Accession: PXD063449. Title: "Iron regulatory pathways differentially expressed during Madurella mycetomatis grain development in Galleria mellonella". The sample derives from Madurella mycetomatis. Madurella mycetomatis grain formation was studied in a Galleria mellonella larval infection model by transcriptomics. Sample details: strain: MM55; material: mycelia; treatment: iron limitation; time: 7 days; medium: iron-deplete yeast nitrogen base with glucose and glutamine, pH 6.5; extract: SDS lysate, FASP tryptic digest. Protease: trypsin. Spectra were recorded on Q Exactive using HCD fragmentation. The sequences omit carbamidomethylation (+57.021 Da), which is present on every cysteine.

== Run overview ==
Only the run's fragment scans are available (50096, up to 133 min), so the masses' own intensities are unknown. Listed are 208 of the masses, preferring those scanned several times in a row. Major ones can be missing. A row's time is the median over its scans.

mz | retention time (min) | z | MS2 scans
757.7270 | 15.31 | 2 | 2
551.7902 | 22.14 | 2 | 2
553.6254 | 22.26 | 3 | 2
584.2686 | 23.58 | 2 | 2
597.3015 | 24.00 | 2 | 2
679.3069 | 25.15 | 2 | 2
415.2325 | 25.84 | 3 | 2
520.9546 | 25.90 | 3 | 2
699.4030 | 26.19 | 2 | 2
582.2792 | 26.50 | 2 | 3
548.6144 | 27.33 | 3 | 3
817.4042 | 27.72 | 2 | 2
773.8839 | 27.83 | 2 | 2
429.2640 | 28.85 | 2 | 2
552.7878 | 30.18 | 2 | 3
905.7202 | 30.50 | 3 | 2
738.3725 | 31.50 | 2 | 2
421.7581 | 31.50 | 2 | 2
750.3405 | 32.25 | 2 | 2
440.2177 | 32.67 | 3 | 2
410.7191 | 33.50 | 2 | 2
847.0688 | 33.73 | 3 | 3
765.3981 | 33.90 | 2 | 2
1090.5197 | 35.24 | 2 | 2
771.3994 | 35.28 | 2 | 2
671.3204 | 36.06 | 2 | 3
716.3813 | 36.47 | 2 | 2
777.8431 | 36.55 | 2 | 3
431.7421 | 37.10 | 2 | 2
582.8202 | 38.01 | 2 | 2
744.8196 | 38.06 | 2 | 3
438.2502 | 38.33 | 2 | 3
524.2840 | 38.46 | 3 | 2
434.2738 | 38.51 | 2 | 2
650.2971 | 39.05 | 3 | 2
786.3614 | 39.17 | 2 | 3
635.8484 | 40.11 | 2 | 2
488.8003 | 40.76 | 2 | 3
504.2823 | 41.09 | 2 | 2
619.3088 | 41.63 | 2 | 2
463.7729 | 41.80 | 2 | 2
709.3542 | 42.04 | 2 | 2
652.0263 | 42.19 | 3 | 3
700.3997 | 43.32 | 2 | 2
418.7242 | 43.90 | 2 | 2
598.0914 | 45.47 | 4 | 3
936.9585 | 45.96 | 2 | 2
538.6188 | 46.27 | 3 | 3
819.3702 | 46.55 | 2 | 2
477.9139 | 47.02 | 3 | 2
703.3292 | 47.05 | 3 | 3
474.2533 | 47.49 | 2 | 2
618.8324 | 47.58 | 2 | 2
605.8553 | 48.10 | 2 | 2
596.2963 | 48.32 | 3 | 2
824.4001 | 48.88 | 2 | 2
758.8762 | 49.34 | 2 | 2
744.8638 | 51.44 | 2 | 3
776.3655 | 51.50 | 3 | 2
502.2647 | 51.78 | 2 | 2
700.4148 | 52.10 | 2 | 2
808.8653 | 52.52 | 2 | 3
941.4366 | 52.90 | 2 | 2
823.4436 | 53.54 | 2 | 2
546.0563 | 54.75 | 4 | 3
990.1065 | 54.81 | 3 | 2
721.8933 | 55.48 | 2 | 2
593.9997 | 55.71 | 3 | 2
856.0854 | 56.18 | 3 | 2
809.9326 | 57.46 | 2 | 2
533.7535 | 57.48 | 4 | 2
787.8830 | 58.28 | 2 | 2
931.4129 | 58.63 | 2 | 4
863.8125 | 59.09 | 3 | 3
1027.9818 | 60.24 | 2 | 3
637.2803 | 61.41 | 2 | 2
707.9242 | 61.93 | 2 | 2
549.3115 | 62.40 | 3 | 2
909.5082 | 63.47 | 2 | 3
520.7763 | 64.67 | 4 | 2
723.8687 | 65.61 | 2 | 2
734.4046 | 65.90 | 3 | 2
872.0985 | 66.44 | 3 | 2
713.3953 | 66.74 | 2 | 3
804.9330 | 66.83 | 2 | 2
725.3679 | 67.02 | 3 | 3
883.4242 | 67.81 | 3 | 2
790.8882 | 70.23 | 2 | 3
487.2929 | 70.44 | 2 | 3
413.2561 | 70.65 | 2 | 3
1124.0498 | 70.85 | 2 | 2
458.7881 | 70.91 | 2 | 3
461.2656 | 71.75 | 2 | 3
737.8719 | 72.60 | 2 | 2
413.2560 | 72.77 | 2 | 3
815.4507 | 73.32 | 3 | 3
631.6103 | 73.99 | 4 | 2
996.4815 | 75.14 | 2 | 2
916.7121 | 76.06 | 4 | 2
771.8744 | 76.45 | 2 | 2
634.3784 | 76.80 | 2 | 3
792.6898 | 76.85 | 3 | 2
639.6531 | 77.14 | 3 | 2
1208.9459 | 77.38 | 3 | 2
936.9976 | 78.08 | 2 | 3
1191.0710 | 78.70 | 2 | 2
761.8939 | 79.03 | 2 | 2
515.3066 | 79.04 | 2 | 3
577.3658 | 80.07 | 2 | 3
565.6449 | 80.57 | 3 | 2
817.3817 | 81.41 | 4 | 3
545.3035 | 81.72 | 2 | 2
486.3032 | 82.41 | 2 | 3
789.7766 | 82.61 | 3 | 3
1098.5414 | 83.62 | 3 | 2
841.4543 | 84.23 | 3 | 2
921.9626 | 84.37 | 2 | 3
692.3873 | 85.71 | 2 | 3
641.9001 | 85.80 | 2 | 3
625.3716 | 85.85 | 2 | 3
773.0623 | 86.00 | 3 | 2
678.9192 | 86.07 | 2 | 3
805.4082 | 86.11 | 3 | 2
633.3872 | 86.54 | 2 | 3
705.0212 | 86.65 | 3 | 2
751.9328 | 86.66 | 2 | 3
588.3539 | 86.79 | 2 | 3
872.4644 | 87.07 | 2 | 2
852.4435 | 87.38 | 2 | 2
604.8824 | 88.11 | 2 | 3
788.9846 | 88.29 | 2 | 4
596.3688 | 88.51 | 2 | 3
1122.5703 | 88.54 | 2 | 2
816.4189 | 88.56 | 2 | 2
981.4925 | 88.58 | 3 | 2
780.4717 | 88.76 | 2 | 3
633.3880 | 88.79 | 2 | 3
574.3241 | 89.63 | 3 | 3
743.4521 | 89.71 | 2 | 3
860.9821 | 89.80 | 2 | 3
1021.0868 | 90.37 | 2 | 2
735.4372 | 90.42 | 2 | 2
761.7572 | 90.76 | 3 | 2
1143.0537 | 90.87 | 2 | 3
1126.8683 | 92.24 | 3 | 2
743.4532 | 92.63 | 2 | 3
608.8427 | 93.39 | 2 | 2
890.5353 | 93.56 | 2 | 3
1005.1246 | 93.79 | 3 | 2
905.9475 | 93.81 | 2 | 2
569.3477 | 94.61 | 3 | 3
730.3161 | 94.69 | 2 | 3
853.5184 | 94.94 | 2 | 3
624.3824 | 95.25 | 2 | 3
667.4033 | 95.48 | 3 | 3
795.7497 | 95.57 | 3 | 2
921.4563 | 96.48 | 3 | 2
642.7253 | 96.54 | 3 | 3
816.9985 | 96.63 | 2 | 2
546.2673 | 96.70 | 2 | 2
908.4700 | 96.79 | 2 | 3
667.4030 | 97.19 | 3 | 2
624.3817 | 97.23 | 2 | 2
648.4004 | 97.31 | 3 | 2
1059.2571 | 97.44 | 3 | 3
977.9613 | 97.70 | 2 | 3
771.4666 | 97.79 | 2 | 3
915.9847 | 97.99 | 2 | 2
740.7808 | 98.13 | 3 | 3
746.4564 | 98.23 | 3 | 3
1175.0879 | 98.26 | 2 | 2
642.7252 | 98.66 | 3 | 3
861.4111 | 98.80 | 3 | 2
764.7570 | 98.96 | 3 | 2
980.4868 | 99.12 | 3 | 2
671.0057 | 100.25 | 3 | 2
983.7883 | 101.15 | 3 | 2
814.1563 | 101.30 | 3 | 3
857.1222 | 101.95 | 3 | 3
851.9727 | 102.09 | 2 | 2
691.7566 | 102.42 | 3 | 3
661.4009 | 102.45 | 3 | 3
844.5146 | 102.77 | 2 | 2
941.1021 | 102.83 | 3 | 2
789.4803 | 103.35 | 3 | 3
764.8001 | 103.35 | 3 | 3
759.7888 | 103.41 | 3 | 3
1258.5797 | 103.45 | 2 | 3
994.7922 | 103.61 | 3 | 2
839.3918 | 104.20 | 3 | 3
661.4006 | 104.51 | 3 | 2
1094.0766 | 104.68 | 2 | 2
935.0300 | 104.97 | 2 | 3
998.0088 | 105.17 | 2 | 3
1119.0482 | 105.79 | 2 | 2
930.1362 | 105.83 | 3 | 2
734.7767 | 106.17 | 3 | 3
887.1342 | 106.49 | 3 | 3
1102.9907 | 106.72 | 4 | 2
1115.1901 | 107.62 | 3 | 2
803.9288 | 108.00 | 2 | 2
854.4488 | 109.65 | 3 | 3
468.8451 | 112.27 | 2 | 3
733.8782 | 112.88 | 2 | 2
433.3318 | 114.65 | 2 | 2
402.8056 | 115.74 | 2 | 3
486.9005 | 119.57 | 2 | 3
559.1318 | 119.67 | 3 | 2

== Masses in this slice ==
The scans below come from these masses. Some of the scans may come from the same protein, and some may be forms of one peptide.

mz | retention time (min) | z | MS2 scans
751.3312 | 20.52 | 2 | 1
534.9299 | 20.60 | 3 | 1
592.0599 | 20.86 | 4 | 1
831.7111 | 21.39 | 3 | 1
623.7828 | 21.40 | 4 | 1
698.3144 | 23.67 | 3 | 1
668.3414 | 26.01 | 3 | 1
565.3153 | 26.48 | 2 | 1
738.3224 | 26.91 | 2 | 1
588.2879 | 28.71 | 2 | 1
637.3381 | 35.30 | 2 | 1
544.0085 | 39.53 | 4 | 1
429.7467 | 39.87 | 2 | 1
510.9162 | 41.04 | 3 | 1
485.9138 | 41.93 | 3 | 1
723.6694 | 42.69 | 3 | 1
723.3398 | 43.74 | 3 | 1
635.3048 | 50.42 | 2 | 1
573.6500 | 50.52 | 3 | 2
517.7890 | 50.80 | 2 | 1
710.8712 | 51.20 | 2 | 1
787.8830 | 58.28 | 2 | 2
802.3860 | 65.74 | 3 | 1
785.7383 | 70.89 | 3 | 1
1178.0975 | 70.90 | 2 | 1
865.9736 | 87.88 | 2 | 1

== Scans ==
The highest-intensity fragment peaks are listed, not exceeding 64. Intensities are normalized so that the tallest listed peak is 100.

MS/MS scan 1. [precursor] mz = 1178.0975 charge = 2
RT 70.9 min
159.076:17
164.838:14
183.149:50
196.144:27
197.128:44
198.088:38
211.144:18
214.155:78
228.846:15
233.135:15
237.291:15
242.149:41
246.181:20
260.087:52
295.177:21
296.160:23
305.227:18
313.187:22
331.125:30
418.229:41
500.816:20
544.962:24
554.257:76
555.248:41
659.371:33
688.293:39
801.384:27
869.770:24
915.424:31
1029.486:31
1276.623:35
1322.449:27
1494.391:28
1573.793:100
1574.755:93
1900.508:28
Fragment assignments:
159.076 → internal AS
183.149 → internal PI-CO
211.144 → internal PI
214.155 → a2
242.149 → b2
246.181 → y2
260.087 → internal SGD
295.177 → b3-H2O
296.160 → b3-NH3
313.187 → b3
331.125 → internal ASGD
418.229 → y4
554.257 → b6-H2O
555.248 → b6-NH3
659.371 → y6
688.293 → internal PSLTCE
1276.623 → y11
1573.793 → y14
Plausible peptides:
1) QIASGDPIPSLTCELNLQGDVK [90%]

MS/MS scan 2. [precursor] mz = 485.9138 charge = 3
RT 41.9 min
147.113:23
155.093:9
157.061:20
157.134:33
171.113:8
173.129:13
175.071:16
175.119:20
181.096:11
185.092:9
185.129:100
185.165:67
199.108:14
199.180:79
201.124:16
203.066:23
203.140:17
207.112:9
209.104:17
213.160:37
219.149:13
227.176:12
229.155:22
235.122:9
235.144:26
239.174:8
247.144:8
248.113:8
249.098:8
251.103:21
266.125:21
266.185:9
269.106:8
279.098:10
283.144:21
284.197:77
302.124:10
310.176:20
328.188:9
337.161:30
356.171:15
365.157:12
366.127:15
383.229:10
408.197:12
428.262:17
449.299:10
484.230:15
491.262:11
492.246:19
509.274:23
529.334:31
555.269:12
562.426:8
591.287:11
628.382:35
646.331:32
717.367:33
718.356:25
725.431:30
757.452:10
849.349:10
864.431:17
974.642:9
Fragment assignments:
147.113 → y1
199.180 → a2
227.176 → b2
310.176 → y2
491.262 → y4-H2O
492.246 → y4-NH3
509.274 → y4
646.331 → y5
717.367 → y6
864.431 → y7
Plausible peptides:
1) LLSDYFAHQAYK [99%]

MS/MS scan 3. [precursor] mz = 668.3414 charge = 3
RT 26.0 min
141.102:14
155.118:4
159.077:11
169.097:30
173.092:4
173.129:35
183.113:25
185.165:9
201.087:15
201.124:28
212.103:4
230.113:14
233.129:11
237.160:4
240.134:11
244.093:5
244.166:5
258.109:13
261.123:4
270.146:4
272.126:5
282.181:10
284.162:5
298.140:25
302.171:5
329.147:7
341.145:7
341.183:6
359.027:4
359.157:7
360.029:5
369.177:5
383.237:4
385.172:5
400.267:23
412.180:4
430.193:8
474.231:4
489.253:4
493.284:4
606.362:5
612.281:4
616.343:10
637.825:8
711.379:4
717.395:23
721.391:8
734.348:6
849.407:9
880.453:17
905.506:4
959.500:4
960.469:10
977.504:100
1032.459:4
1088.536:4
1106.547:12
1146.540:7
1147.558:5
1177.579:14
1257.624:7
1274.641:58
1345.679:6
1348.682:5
Fragment assignments:
141.102 → internal AP-CO
159.077 → internal TG
169.097 → internal AP
173.092 → internal AE-CO
173.129 → a2
183.113 → b2-H2O
201.087 → internal AE
201.124 → b2
212.103 → internal TGA-H2O
230.113 → internal TGA
233.129 → internal PY-CO
240.134 → internal APA
244.166 → y2
258.109 → internal GAE
261.123 → internal PY
272.126 → internal AEA
282.181 → b3-H2O
284.162 → internal TVT-H2O
298.140 → internal EAP
302.171 → internal TVT
329.147 → internal GAEA
359.157 → internal TGAE
369.177 → internal AEAP
383.237 → y3-NH3
400.267 → y3
474.231 → internal TTDR
489.253 → y8²⁺
616.343 → y5
637.825 → y11²⁺
717.395 → y6
734.348 → internal PYTTDR
880.453 → y7
959.500 → y8-H2O
960.469 → y8-NH3
977.504 → y8
1088.536 → y9-H2O
1106.547 → y9
1177.579 → y10
1257.624 → y11-NH3
1274.641 → y11
1345.679 → y12
Plausible peptides:
1) VTVTGAEAPAEPYTTDRPK [99%]

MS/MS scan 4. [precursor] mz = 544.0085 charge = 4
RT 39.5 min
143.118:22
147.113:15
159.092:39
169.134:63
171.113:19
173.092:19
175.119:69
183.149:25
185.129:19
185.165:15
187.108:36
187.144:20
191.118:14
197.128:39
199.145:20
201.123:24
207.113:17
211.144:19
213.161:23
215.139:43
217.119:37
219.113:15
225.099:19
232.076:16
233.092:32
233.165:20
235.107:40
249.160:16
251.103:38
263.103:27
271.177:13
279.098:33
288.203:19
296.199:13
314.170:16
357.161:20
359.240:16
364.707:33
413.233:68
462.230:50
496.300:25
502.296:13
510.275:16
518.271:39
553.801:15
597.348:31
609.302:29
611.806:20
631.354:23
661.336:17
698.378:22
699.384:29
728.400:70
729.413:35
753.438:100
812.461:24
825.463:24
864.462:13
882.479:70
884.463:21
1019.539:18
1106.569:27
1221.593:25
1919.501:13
Fragment assignments:
175.119 → y1
251.103 → a2
271.177 → y2-NH3
279.098 → b2
288.203 → y2
296.199 → internal PVV
314.170 → internal VVD
357.161 → internal CPV
359.240 → y3
496.300 → y4
510.275 → y9²⁺
597.348 → y5
753.438 → y7
864.462 → y8-H2O
882.479 → y8
1019.539 → y9
1106.569 → y10
1221.593 → y11
Plausible peptides:
1) YDFACPVVDSHEGVTHALR [99%]

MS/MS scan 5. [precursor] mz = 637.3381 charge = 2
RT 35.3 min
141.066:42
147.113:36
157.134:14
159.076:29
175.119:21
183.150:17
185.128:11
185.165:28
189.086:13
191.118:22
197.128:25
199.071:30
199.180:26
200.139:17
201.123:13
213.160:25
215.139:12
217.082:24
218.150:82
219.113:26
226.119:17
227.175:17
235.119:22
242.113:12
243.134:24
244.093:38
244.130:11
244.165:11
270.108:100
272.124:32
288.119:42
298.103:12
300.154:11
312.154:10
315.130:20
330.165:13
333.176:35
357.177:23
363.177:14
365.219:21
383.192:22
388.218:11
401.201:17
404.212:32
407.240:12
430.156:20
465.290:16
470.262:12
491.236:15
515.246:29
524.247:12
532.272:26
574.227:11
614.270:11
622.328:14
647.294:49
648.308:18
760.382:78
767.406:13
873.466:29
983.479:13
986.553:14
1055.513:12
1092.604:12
Fragment assignments:
141.066 → b2-H2O
147.113 → y1
159.076 → b2
189.086 → internal SE-CO
199.071 → internal SE-H2O
199.180 → internal LL-CO
200.139 → y2-H2O
201.123 → y2-NH3
215.139 → internal EL-CO
217.082 → internal SE
218.150 → y2
227.175 → internal LL
243.134 → internal EL
244.093 → internal DQ
270.108 → b3-H2O
288.119 → b3
312.154 → internal SEL-H2O
315.130 → internal DQA
330.165 → internal SEL
333.176 → y3
357.177 → internal LDQ
383.192 → b4-H2O
401.201 → b4
404.212 → y4
430.156 → internal DQAD
470.262 → internal LLDQ
515.246 → y5-NH3
532.272 → y5
647.294 → y6
760.382 → y7
873.466 → y8
986.553 → y9
Plausible peptides:
1) ASELLLDQADAK [99%]

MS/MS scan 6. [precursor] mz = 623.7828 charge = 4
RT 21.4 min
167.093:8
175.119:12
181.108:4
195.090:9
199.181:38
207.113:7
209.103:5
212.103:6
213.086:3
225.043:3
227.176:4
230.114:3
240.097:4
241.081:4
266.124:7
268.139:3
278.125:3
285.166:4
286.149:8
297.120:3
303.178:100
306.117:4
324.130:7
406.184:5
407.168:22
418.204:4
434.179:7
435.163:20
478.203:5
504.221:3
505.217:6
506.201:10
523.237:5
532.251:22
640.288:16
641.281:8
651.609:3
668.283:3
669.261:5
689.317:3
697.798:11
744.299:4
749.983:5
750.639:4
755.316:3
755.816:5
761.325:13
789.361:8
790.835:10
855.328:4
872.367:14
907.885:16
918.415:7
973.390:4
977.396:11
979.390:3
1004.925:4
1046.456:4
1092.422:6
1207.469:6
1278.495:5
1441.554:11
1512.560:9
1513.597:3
Fragment assignments:
167.093 → internal GH-CO
175.119 → y1
181.108 → internal HA-CO
195.090 → internal GH
199.181 → a2
209.103 → internal HA
227.176 → b2
266.124 → internal GHA
285.166 → y2-H2O
286.149 → y2-NH3
303.178 → y2
324.130 → internal EGH
418.204 → y3
504.221 → internal TMRD
532.251 → y8²⁺
640.288 → y10²⁺
697.798 → y11²⁺
755.316 → y12²⁺
755.816 → y12²⁺ M+1
789.361 → y6-NH3
790.835 → y13²⁺
872.367 → y14²⁺
907.885 → y15²⁺
918.415 → y7-NH3
1004.925 → y17²⁺
Plausible peptides:
1) LIQEGHAYADDTDQETMRDQR [99%]

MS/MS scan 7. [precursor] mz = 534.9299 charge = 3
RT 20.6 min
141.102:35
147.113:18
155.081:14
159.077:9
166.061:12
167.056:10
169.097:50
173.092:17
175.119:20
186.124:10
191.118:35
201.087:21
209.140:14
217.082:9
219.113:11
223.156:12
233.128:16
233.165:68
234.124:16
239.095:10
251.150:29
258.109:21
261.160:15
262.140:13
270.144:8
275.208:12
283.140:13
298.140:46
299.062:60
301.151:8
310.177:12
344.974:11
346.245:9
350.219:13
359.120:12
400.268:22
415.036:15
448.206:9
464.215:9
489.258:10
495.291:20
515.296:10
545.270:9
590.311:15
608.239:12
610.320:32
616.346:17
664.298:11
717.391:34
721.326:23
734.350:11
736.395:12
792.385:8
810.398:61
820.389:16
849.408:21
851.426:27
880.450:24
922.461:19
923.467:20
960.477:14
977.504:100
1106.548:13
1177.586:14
Relative to scan 3, this peptide measures about 400.23 Da lighter. The peaks in common include scan 3's y3, y5, y6, y7, y8, y8²⁺, y9 and y10.
Fragment assignments:
147.113 → y1
258.109 → b3
298.140 → internal EAP
400.268 → y3
489.258 → y8²⁺
515.296 → y4
545.270 → y9-NH3²⁺
616.346 → y5
717.391 → y6
734.350 → internal PYTTDR
880.450 → y7
960.477 → y8-NH3
977.504 → y8
1106.548 → y9
1177.586 → y10
Plausible peptides:
1) GAEAPAEPYTTDRPK [99%]

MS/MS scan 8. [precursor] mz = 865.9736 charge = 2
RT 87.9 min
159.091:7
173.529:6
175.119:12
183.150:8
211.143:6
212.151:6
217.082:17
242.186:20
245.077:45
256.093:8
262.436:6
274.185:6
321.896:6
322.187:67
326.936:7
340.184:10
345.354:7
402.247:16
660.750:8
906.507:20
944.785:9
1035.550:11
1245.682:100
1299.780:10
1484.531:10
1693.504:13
Fragment assignments:
175.119 → y1
183.150 → internal PL-CO
211.143 → internal PL
217.082 → a2
242.186 → internal LK
245.077 → b2
322.187 → y2
340.184 → internal PLE
906.507 → y8
1035.550 → y9
1245.682 → y11
Plausible peptides:
1) DELKPLEALLTADFR [90%]

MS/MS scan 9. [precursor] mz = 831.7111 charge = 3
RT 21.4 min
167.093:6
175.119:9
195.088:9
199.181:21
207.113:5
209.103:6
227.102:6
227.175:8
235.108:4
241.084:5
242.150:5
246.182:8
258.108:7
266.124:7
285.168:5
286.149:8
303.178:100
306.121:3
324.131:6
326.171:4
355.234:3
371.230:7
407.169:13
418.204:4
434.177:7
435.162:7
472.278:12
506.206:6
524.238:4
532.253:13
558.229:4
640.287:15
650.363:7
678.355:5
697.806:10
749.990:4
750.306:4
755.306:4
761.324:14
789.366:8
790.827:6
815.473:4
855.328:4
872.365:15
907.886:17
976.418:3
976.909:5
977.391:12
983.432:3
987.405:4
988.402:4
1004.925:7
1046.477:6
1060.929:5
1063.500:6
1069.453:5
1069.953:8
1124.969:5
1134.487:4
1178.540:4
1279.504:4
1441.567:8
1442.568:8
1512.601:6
Fragment assignments:
167.093 → internal GH-CO
175.119 → y1
195.088 → internal GH
199.181 → a2
207.113 → internal AY-CO
209.103 → internal HA
227.175 → b2
235.108 → internal AY
242.150 → internal IQ
258.108 → internal QE
266.124 → internal GHA
285.168 → y2-H2O
286.149 → y2-NH3
303.178 → y2
306.121 → internal EGH-H2O
324.131 → internal EGH
355.234 → b3
418.204 → y3
532.253 → y8²⁺
640.287 → y10²⁺
650.363 → a6
678.355 → b6
697.806 → y11²⁺
755.306 → y12²⁺
789.366 → y6-NH3
790.827 → y13²⁺
872.365 → y14²⁺
907.886 → y15²⁺
976.418 → y16²⁺
1004.925 → y17²⁺
1046.477 → y8-NH3
1060.929 → y18-NH3²⁺
1063.500 → y8
1069.453 → y18²⁺
1069.953 → y18²⁺ M+1
1124.969 → y19-NH3²⁺
1178.540 → y9
Plausible peptides:
1) LIQEGHAYADDTDQETMRDQR picked at isotope +1 [99%]

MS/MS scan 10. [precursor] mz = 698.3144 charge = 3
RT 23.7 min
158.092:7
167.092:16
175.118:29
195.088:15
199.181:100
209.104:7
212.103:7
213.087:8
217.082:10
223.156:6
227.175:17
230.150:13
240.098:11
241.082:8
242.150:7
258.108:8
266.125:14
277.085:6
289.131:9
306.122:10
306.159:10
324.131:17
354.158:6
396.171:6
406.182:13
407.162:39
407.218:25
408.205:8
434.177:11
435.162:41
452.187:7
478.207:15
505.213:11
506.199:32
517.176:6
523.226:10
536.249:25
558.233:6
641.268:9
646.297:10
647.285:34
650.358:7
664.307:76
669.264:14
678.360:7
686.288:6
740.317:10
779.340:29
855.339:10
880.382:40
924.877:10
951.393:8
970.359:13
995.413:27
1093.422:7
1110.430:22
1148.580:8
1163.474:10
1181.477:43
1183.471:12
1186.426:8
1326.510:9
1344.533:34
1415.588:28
Fragment assignments:
158.092 → y1-NH3
167.092 → internal GH-CO
175.118 → y1
195.088 → internal GH
199.181 → a2
209.104 → internal HA
217.082 → internal DT
227.175 → b2
240.098 → internal QE-H2O
242.150 → internal IQ
258.108 → internal QE
266.125 → internal GHA
289.131 → y2-NH3
306.122 → internal EGH-H2O
306.159 → y2
324.131 → internal EGH
452.187 → internal QEGH
536.249 → y4
646.297 → y5-H2O
647.285 → y5-NH3
650.358 → a6
664.307 → y5
678.360 → b6
779.340 → y6
880.382 → y7
924.877 → y16-H2O²⁺
951.393 → b17-NH3²⁺
995.413 → y8
1093.422 → y9-NH3
1110.430 → y9
1163.474 → y10-H2O
1181.477 → y10
1326.510 → y11-H2O
1344.533 → y11
1415.588 → y12
Plausible peptides:
1) LIQEGHAYADDTDQETMR [99%]

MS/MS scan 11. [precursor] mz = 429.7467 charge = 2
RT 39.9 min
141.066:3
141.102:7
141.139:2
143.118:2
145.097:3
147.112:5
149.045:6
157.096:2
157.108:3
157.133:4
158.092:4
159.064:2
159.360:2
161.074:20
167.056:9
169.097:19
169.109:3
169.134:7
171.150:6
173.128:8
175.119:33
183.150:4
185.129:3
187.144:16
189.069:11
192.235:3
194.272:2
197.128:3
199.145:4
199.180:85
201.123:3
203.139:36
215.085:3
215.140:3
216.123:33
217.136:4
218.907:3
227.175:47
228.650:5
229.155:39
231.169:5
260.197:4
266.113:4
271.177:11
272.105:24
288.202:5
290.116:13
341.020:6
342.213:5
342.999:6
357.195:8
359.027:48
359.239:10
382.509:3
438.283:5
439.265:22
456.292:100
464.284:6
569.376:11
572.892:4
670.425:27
Fragment assignments:
157.108 → y1-H2O
158.092 → y1-NH3
161.074 → a2
175.119 → y1
189.069 → b2
228.650 → y4²⁺
271.177 → y2-NH3
272.105 → b3-H2O
288.202 → y2
290.116 → b3
342.213 → y3-NH3
359.239 → y3
438.283 → y4-H2O
439.265 → y4-NH3
456.292 → y4
569.376 → y5
670.425 → y6
Plausible peptides:
1) GMTIPALR [99%]

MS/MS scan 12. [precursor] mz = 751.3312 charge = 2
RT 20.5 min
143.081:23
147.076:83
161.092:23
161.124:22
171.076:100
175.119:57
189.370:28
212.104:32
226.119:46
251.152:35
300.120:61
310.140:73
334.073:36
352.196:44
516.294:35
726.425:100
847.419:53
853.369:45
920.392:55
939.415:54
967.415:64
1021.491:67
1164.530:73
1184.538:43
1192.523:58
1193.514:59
Fragment assignments:
147.076 → y1
161.092 → a2
171.076 → b2-H2O
212.104 → internal NP
226.119 → internal PQ
300.120 → b3-H2O
310.140 → y2
853.369 → b7
939.415 → a8
967.415 → b8
1164.530 → a10
1184.538 → y9
1192.523 → b10
Plausible peptides:
1) STEYTDRNPQYQ [90%]

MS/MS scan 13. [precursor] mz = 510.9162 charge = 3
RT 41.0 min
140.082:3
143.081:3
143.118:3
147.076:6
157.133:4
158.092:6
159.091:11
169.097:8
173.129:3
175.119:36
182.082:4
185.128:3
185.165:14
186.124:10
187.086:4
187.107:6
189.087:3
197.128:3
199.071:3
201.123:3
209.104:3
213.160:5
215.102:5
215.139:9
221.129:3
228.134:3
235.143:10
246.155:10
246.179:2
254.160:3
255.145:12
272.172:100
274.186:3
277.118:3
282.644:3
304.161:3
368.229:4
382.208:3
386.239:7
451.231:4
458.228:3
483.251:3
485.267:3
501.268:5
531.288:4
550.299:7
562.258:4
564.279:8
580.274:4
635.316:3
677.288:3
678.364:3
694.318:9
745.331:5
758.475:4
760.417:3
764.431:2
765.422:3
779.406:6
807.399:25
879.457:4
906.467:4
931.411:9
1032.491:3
Fragment assignments:
158.092 → y1-NH3
159.091 → immonium W
175.119 → y1
186.124 → internal GK
187.107 → a2
215.102 → b2
254.160 → y2-H2O
255.145 → y2-NH3
272.172 → y2
386.239 → internal TGKV
483.251 → b5-H2O
501.268 → b5
745.331 → y6
931.411 → y7
Plausible peptides:
1) VDTGKVWGWDDPR [98%]

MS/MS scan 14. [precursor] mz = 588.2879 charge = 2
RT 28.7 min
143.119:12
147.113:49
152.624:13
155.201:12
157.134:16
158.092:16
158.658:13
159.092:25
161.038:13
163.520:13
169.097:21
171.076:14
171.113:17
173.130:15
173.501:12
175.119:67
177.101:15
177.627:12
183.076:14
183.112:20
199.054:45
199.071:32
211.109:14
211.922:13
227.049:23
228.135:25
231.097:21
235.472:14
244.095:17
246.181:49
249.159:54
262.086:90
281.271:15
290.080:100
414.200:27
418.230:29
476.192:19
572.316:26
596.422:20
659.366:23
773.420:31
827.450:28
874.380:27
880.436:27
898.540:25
Compared with scan 1, this peptide measures about 1179.62 Da lighter. The peaks in common include that scan's y2, y4 and y6.
Fragment assignments:
147.113 → y1
246.181 → y2
262.086 → a2
290.080 → b2
414.200 → internal LQGD
418.230 → y4
659.366 → y6
773.420 → y7
Plausible peptides:
1) CELNLQGDVK [99%]

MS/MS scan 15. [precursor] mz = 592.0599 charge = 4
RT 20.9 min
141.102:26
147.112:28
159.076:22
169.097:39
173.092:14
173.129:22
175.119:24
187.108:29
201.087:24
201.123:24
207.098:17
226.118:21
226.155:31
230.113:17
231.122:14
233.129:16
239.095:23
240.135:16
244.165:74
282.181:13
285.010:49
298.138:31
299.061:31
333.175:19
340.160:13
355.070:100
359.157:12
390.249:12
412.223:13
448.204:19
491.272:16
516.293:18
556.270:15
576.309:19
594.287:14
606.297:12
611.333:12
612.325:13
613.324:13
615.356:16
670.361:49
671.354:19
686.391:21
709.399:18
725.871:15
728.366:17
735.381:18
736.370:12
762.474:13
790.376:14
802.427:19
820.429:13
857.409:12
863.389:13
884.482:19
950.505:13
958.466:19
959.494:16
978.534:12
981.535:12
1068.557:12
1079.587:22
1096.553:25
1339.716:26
Relative to scan 3, the neutral mass is about 362.21 Da heavier. Shared peaks include that scan's b2 and y2. Shifted by that mass, divided by the ion's charge: that scan's y3 to 762.474 (y6 here), y5 to 978.534 (y8 here), y6 to 1079.587 (y9 here), y8 to 1339.716 (y11 here), y8²⁺ to 670.361 (y11²⁺ here).
Fragment assignments:
147.112 → y1
173.129 → a2
201.123 → b2
226.155 → y2-H2O
230.113 → internal TGA
240.135 → internal APA
244.165 → y2
282.181 → b3-H2O
298.138 → internal EAP
359.157 → internal TGAE
613.324 → y10-NH3²⁺
670.361 → y11²⁺
725.871 → y12-H2O²⁺
762.474 → y6
978.534 → y8
1079.587 → y9
1339.716 → y11
Plausible peptides:
1) VTVTGAEAPAEPYTTDRPKHPK [90%]

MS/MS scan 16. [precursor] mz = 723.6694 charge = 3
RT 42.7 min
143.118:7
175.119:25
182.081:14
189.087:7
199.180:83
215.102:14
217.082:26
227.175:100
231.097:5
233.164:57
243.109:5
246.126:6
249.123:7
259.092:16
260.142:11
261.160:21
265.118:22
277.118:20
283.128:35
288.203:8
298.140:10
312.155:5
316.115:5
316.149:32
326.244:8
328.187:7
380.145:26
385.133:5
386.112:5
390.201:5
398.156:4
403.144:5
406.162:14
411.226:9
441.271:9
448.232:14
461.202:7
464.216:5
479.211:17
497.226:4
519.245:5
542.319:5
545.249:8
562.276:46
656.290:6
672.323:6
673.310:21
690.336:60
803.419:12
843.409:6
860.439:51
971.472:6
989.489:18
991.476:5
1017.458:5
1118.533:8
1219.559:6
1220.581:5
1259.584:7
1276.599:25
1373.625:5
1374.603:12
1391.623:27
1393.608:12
Fragment assignments:
175.119 → y1
231.097 → internal TE
233.164 → a2
243.109 → internal QN
249.123 → internal FE-CO
259.092 → internal EE
260.142 → internal MK
261.160 → b2
277.118 → internal FE
288.203 → y2
316.115 → internal EEG
390.201 → b3
403.144 → internal N[+0.9840]GTE
406.162 → internal FEE
448.232 → y3
519.245 → b4
545.249 → y4-NH3
562.276 → y4
673.310 → y5-NH3
690.336 → y5
803.419 → y6
843.409 → y7-NH3
860.439 → y7
971.472 → y8-H2O
989.489 → y8
1118.533 → y9
1276.599 → y11
1374.603 → y12-NH3
1391.623 → y12
Plausible peptides:
1) IFEEMKN[+0.9840]GTEEGLQNCIR [90%]

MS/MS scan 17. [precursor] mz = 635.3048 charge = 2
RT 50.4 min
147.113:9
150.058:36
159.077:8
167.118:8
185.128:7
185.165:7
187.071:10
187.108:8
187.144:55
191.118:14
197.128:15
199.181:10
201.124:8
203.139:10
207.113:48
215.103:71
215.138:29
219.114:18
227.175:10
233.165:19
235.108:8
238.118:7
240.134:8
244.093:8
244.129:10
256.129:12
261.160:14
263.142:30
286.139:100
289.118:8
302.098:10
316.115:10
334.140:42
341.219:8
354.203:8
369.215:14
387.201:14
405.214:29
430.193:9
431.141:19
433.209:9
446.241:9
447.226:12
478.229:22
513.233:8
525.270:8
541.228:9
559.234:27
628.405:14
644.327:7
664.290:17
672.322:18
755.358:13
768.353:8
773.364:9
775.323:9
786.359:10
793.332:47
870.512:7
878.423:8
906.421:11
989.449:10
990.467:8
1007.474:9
Fragment assignments:
150.058 → y1
207.113 → a2
235.108 → b2
263.142 → y2
302.098 → internal DGE
316.115 → internal GEE
430.193 → internal KDGE
431.141 → internal DGEE
478.229 → b4
664.290 → b6
775.323 → b7-H2O
793.332 → b7
878.423 → a8
906.421 → b8
989.449 → b9-H2O
1007.474 → b9
Plausible peptides:
1) SFKDGEEITLM [99%]

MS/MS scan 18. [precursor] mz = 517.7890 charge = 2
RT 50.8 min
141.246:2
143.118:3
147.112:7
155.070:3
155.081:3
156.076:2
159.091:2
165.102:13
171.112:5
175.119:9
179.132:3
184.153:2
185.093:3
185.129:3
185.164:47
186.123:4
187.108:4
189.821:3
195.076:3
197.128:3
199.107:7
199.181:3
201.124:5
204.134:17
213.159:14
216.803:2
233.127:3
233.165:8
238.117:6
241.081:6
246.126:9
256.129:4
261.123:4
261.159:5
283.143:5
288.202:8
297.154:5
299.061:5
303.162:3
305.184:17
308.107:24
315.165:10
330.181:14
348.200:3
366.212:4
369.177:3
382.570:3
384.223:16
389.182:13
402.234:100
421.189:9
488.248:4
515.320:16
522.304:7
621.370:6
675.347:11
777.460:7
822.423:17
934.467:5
Fragment assignments:
147.112 → y1
171.112 → internal PT-CO
185.164 → a2
186.123 → y2-H2O
187.108 → y2-NH3
199.107 → internal PT
204.134 → y2
213.159 → b2
233.165 → internal LF-CO
238.117 → internal PTG-H2O
256.129 → internal PTG
261.159 → internal LF
305.184 → y3
308.107 → internal FC
384.223 → y4-H2O
402.234 → y4
421.189 → internal LFC
515.320 → y5
675.347 → y6
822.423 → y7
Plausible peptides:
1) VLFCIPTGK [99%]

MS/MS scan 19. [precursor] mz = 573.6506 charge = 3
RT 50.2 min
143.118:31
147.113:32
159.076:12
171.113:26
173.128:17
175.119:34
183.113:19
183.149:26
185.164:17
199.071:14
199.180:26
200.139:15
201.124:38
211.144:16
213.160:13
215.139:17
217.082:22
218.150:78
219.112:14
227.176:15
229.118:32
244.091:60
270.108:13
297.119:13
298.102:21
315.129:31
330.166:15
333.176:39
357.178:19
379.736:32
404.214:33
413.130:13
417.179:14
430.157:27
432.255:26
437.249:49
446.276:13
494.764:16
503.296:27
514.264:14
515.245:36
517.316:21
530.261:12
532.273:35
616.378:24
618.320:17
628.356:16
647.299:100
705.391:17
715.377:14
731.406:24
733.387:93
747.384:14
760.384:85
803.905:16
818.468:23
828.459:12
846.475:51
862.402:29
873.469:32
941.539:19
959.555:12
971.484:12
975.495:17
Relative to scan 5, the neutral mass is about 445.27 Da heavier. Shared peaks include that scan's y1, y2, y3, y4, y5, y6, y7 and y8. Moved by the same mass: scan 5's b3 to 733.387 (b7 here), b4 to 846.475 (b8 here).
Fragment assignments:
143.118 → internal VA-CO
147.113 → y1
159.076 → internal AS
171.113 → internal VA
199.071 → internal SE-H2O
199.180 → internal LL-CO
200.139 → y2-H2O
201.124 → y2-NH3
211.144 → b2-NH3
217.082 → internal SE
218.150 → y2
219.112 → internal AF
227.176 → internal LL
229.118 → internal LD
244.091 → internal DQ
315.129 → internal DQA
330.166 → internal SEL
333.176 → y3
357.178 → internal LDQ
404.214 → y4
430.157 → internal DQAD
446.276 → b4
514.264 → y5-H2O
515.245 → y5-NH3
517.316 → b5
532.273 → y5
647.299 → y6
705.391 → a7
715.377 → b7-H2O
733.387 → b7
760.384 → y7
828.459 → b8-H2O
846.475 → b8
873.469 → y8
941.539 → b9-H2O
959.555 → b9
Plausible peptides:
1) KVAFASELLLDQADAK [99%]

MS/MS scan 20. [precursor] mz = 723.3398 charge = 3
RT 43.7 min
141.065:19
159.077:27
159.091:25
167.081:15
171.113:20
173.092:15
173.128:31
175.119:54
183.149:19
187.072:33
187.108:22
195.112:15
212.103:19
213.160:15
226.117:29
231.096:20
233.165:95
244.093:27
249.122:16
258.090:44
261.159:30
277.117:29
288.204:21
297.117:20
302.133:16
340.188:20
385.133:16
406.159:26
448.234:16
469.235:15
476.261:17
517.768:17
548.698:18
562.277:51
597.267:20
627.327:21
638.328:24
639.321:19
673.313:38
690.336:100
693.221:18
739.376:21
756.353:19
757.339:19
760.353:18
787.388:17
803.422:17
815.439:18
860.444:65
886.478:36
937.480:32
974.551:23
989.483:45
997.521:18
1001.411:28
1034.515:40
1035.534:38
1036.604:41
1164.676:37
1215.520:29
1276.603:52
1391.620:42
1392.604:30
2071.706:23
Against scan 16, this peptide measures about 0.99 Da lighter. Shared peaks include that scan's y2, y3, y4, y5, y6, y7, y8 and y11.
Fragment assignments:
175.119 → y1
233.165 → a2
261.159 → b2
288.204 → y2
406.159 → internal FEE
448.234 → y3
562.277 → y4
673.313 → y5-NH3
690.336 → y5
803.422 → y6
860.444 → y7
989.483 → y8
1276.603 → y11
Plausible peptides:
1) IFEEMKNGTEEGLQNCIR [99%]

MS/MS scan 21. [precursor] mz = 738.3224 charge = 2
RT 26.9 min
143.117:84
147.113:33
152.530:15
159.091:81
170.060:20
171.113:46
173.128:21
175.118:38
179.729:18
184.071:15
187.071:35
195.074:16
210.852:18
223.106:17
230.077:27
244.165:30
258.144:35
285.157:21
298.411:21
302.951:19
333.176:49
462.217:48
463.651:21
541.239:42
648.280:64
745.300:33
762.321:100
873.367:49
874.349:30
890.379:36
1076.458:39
Fragment assignments:
143.117 → a2
147.113 → y1
159.091 → immonium W
171.113 → b2
187.071 → internal GE
230.077 → internal ND
258.144 → y2-H2O
285.157 → b3
333.176 → y3
462.217 → y4
648.280 → y6
745.300 → y7-NH3
762.321 → y7
890.379 → y8
1076.458 → y9
Plausible peptides:
1) GLNDWQNGEEGEK [99%]

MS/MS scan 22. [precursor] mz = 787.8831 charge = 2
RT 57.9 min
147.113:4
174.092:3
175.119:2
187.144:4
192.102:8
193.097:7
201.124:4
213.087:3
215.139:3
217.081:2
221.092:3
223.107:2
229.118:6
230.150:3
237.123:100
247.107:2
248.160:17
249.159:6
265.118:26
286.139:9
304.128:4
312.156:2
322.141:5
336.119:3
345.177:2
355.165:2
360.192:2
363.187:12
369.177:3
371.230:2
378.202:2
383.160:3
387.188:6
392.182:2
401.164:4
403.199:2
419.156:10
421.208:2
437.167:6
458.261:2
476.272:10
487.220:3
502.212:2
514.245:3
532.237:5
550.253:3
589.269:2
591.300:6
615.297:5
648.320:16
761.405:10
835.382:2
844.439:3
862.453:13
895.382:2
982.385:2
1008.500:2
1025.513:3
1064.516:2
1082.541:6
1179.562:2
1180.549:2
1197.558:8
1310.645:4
Fragment assignments:
147.113 → y1
187.144 → internal TL-CO
193.097 → internal GY-CO
201.124 → internal LD-CO
215.139 → internal TL
217.081 → internal DT
221.092 → internal GY
229.118 → internal LD
230.150 → y2-H2O
237.123 → a2
247.107 → b2-H2O
248.160 → y2
265.118 → b2
286.139 → internal LDG
304.128 → internal GYT-H2O
322.141 → internal GYT
336.119 → internal DGY
345.177 → y3-H2O
360.192 → b3-H2O
363.187 → y3
378.202 → b3
387.188 → internal TLGD
392.182 → internal YLD
401.164 → internal GDID
437.167 → internal DGYT
458.261 → y4-H2O
476.272 → y4
532.237 → b5-H2O
550.253 → b5
591.300 → y5
648.320 → y6
761.405 → y7
844.439 → y8-H2O
862.453 → y8
1025.513 → y9
1064.516 → y10-H2O
1082.541 → y10
1179.562 → y11-H2O
1197.558 → y11
1310.645 → y12
Plausible peptides:
1) TYLDGYTLGDIDTK [99%]

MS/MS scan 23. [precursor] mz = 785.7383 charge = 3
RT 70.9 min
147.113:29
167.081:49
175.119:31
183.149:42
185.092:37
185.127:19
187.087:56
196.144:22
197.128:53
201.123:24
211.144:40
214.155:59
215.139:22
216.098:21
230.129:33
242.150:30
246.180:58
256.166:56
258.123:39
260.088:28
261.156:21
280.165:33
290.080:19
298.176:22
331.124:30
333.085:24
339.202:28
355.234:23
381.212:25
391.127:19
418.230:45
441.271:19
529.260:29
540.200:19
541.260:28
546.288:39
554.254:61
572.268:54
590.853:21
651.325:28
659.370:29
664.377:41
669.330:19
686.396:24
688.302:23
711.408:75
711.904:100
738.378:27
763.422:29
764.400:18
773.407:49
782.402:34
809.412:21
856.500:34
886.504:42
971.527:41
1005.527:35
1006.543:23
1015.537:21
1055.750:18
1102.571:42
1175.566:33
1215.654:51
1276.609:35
Same neutral mass as scan 1, in a different charge state and at about the same time. The peaks in common include that scan's b2, y2, y4, y6 and y11.
Fragment assignments:
147.113 → y1
214.155 → a2
216.098 → internal ASG
242.150 → b2
246.180 → y2
260.088 → internal SGD
280.165 → internal IPS-H2O
298.176 → internal IPS
331.124 → internal ASGD
391.127 → internal TCE
418.230 → y4
529.260 → y5-NH3
546.288 → y5
554.254 → b6-H2O
572.268 → b6
659.370 → y6
669.330 → b7
764.400 → b8-H2O
773.407 → y7
782.402 → b8
886.504 → y8
1015.537 → y9
1175.566 → y10
1276.609 → y11
Plausible peptides:
1) QIASGDPIPSLTCELNLQGDVK [90%]

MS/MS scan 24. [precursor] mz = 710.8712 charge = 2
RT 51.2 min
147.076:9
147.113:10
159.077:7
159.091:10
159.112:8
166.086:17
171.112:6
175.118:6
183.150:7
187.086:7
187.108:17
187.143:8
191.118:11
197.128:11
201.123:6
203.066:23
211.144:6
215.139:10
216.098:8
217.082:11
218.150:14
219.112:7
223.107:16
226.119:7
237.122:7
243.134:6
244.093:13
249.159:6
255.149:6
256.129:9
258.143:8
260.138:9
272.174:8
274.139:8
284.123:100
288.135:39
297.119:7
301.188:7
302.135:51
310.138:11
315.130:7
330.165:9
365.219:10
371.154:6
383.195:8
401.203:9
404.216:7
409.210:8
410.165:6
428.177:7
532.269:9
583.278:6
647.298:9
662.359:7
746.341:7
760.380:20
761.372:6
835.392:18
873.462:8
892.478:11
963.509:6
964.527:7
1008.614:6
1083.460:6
Compared with scan 5, this peptide measures about 147.07 Da heavier. The peaks in common include scan 5's y1, y2, y4, y5, y6, y7 and y8.
Fragment assignments:
147.113 → y1
191.118 → a2
201.123 → y2-NH3
218.150 → y2
219.112 → b2
288.135 → b3-H2O
404.216 → y4
532.269 → y5
647.298 → y6
760.380 → y7
873.462 → y8
Plausible peptides:
1) FASELLLDQADAK [99%]

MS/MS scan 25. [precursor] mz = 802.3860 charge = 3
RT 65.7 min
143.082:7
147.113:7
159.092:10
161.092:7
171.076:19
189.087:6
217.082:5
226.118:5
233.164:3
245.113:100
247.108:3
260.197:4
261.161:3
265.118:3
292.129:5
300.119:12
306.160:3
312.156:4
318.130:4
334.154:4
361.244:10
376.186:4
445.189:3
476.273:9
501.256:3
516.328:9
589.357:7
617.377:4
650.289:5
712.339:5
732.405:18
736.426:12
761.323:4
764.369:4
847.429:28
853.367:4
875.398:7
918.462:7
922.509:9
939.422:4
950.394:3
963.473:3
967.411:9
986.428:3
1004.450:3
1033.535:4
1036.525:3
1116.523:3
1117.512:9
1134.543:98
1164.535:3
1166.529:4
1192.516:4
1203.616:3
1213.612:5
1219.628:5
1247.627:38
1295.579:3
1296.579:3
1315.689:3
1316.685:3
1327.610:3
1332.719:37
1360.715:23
Against scan 12, the neutral mass is about 903.49 Da heavier. Recurring here: that scan's b7, b8 and b10. Shifted by that mass: that scan's y2 to 1213.612 (y9 here).
Fragment assignments:
147.113 → y1
159.092 → immonium W
161.092 → a2
171.076 → b2-H2O
189.087 → b2
260.197 → y2
300.119 → b3-H2O
318.130 → b3
361.244 → y3
376.186 → internal FLD
476.273 → y4
589.357 → y5
736.426 → y6
853.367 → b7
922.509 → y7
939.422 → a8
950.394 → b8-NH3
967.411 → b8
1033.535 → y8-NH3
1164.535 → a10
1192.516 → b10
1213.612 → y9
Plausible peptides:
1) STEYTDRNPQYQWFLDTLK [99%]

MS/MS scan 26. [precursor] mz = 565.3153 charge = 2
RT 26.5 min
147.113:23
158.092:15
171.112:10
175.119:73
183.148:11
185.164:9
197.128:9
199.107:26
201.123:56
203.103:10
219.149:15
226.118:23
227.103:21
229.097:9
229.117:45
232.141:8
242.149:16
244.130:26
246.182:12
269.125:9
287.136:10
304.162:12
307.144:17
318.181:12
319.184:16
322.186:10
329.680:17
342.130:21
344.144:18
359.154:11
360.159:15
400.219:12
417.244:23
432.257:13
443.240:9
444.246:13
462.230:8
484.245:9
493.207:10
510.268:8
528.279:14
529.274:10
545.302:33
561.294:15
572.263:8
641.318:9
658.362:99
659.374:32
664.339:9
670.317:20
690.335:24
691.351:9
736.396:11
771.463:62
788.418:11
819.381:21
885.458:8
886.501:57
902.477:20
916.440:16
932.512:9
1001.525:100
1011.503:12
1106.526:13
Fragment assignments:
158.092 → y1-NH3
175.119 → y1
226.118 → b2-H2O
227.103 → b2-NH3
244.130 → b2
287.136 → y2-NH3
304.162 → y2
342.130 → b3-NH3
344.144 → internal DDI
359.154 → b3
400.219 → y3-NH3
417.244 → y3
528.279 → y4-NH3
545.302 → y4
771.463 → y6
886.501 → y7
1001.525 → y8
Plausible peptides:
1) KDDIIQLER [99%]
Apparently also in the isolation window: VLPEEVTEGR (2+), giving y2 232.141, y4 462.230, y5 561.294, y7 819.381, y8 916.440

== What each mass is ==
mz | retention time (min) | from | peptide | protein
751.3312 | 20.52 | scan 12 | STEYTDRNPQYQ | glutamate--tRNA ligase (A0A175VZ50)
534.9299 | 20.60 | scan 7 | GAEAPAEPYTTDRPK | glutamate--tRNA ligase (A0A175VZ50)
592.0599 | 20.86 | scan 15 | VTVTGAEAPAEPYTTDRPKHPK | glutamate--tRNA ligase (A0A175VZ50)
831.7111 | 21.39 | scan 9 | LIQEGHAYADDTDQETMRDQR picked at isotope +1 | glutamate--tRNA ligase (A0A175VZ50)
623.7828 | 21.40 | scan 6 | LIQEGHAYADDTDQETMRDQR | glutamate--tRNA ligase (A0A175VZ50)
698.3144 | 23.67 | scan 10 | LIQEGHAYADDTDQETMR | glutamate--tRNA ligase (A0A175VZ50)
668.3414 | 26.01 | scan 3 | VTVTGAEAPAEPYTTDRPK | glutamate--tRNA ligase (A0A175VZ50)
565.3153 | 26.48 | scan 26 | KDDIIQLER | glutamate--tRNA ligase (A0A175VZ50)
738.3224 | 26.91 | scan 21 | GLNDWQNGEEGEK | glutamate--tRNA ligase (A0A175VZ50)
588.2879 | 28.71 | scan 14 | CELNLQGDVK | glutamate--tRNA ligase (A0A175VZ50)
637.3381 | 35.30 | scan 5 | ASELLLDQADAK | glutamate--tRNA ligase (A0A175VZ50)
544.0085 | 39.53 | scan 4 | YDFACPVVDSHEGVTHALR | glutamate--tRNA ligase (A0A175VZ50)
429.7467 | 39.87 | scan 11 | GMTIPALR | glutamate--tRNA ligase (A0A175VZ50)
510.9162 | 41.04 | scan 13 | VDTGKVWGWDDPR | glutamate--tRNA ligase (A0A175VZ50)
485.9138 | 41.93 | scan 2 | LLSDYFAHQAYK | glutamate--tRNA ligase (A0A175VZ50)
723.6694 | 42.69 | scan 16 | IFEEMKN[+0.9840]GTEEGLQNCIR | glutamate--tRNA ligase (A0A175VZ50)
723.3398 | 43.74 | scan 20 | IFEEMKNGTEEGLQNCIR | glutamate--tRNA ligase (A0A175VZ50)
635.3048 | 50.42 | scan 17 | SFKDGEEITLM | glutamate--tRNA ligase (A0A175VZ50)
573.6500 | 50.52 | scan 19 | KVAFASELLLDQADAK | glutamate--tRNA ligase (A0A175VZ50)
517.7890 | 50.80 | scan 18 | VLFCIPTGK | glutamate--tRNA ligase (A0A175VZ50)
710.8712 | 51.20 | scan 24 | FASELLLDQADAK | glutamate--tRNA ligase (A0A175VZ50)
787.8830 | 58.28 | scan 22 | TYLDGYTLGDIDTK | glutamate--tRNA ligase (A0A175VZ50)
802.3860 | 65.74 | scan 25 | STEYTDRNPQYQWFLDTLK | glutamate--tRNA ligase (A0A175VZ50)
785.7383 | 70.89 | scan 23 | QIASGDPIPSLTCELNLQGDVK | glutamate--tRNA ligase (A0A175VZ50)
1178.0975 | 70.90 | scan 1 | QIASGDPIPSLTCELNLQGDVK | glutamate--tRNA ligase (A0A175VZ50)
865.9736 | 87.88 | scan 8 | DELKPLEALLTADFR | glutamate--tRNA ligase (A0A175VZ50)

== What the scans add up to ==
- Scans 1, 2, 3, 4, 5, 6, 7, 8, 9, 10, 11, 12, 13, 14, 15, 16, 17, 18, 19, 20, 21, 22, 23, 24, 25 and 26: 23 peptides of glutamate--tRNA ligase (MMYC01_207273, A0A175VZ50). These scans cover residues 4-18, 35-48, 142-153, 207-227, 246-263, 302-339, 367-379, 390-397, 443-464, 472-498, 507-528, 592-600, 609-621 and 626-634 of its 638 residues.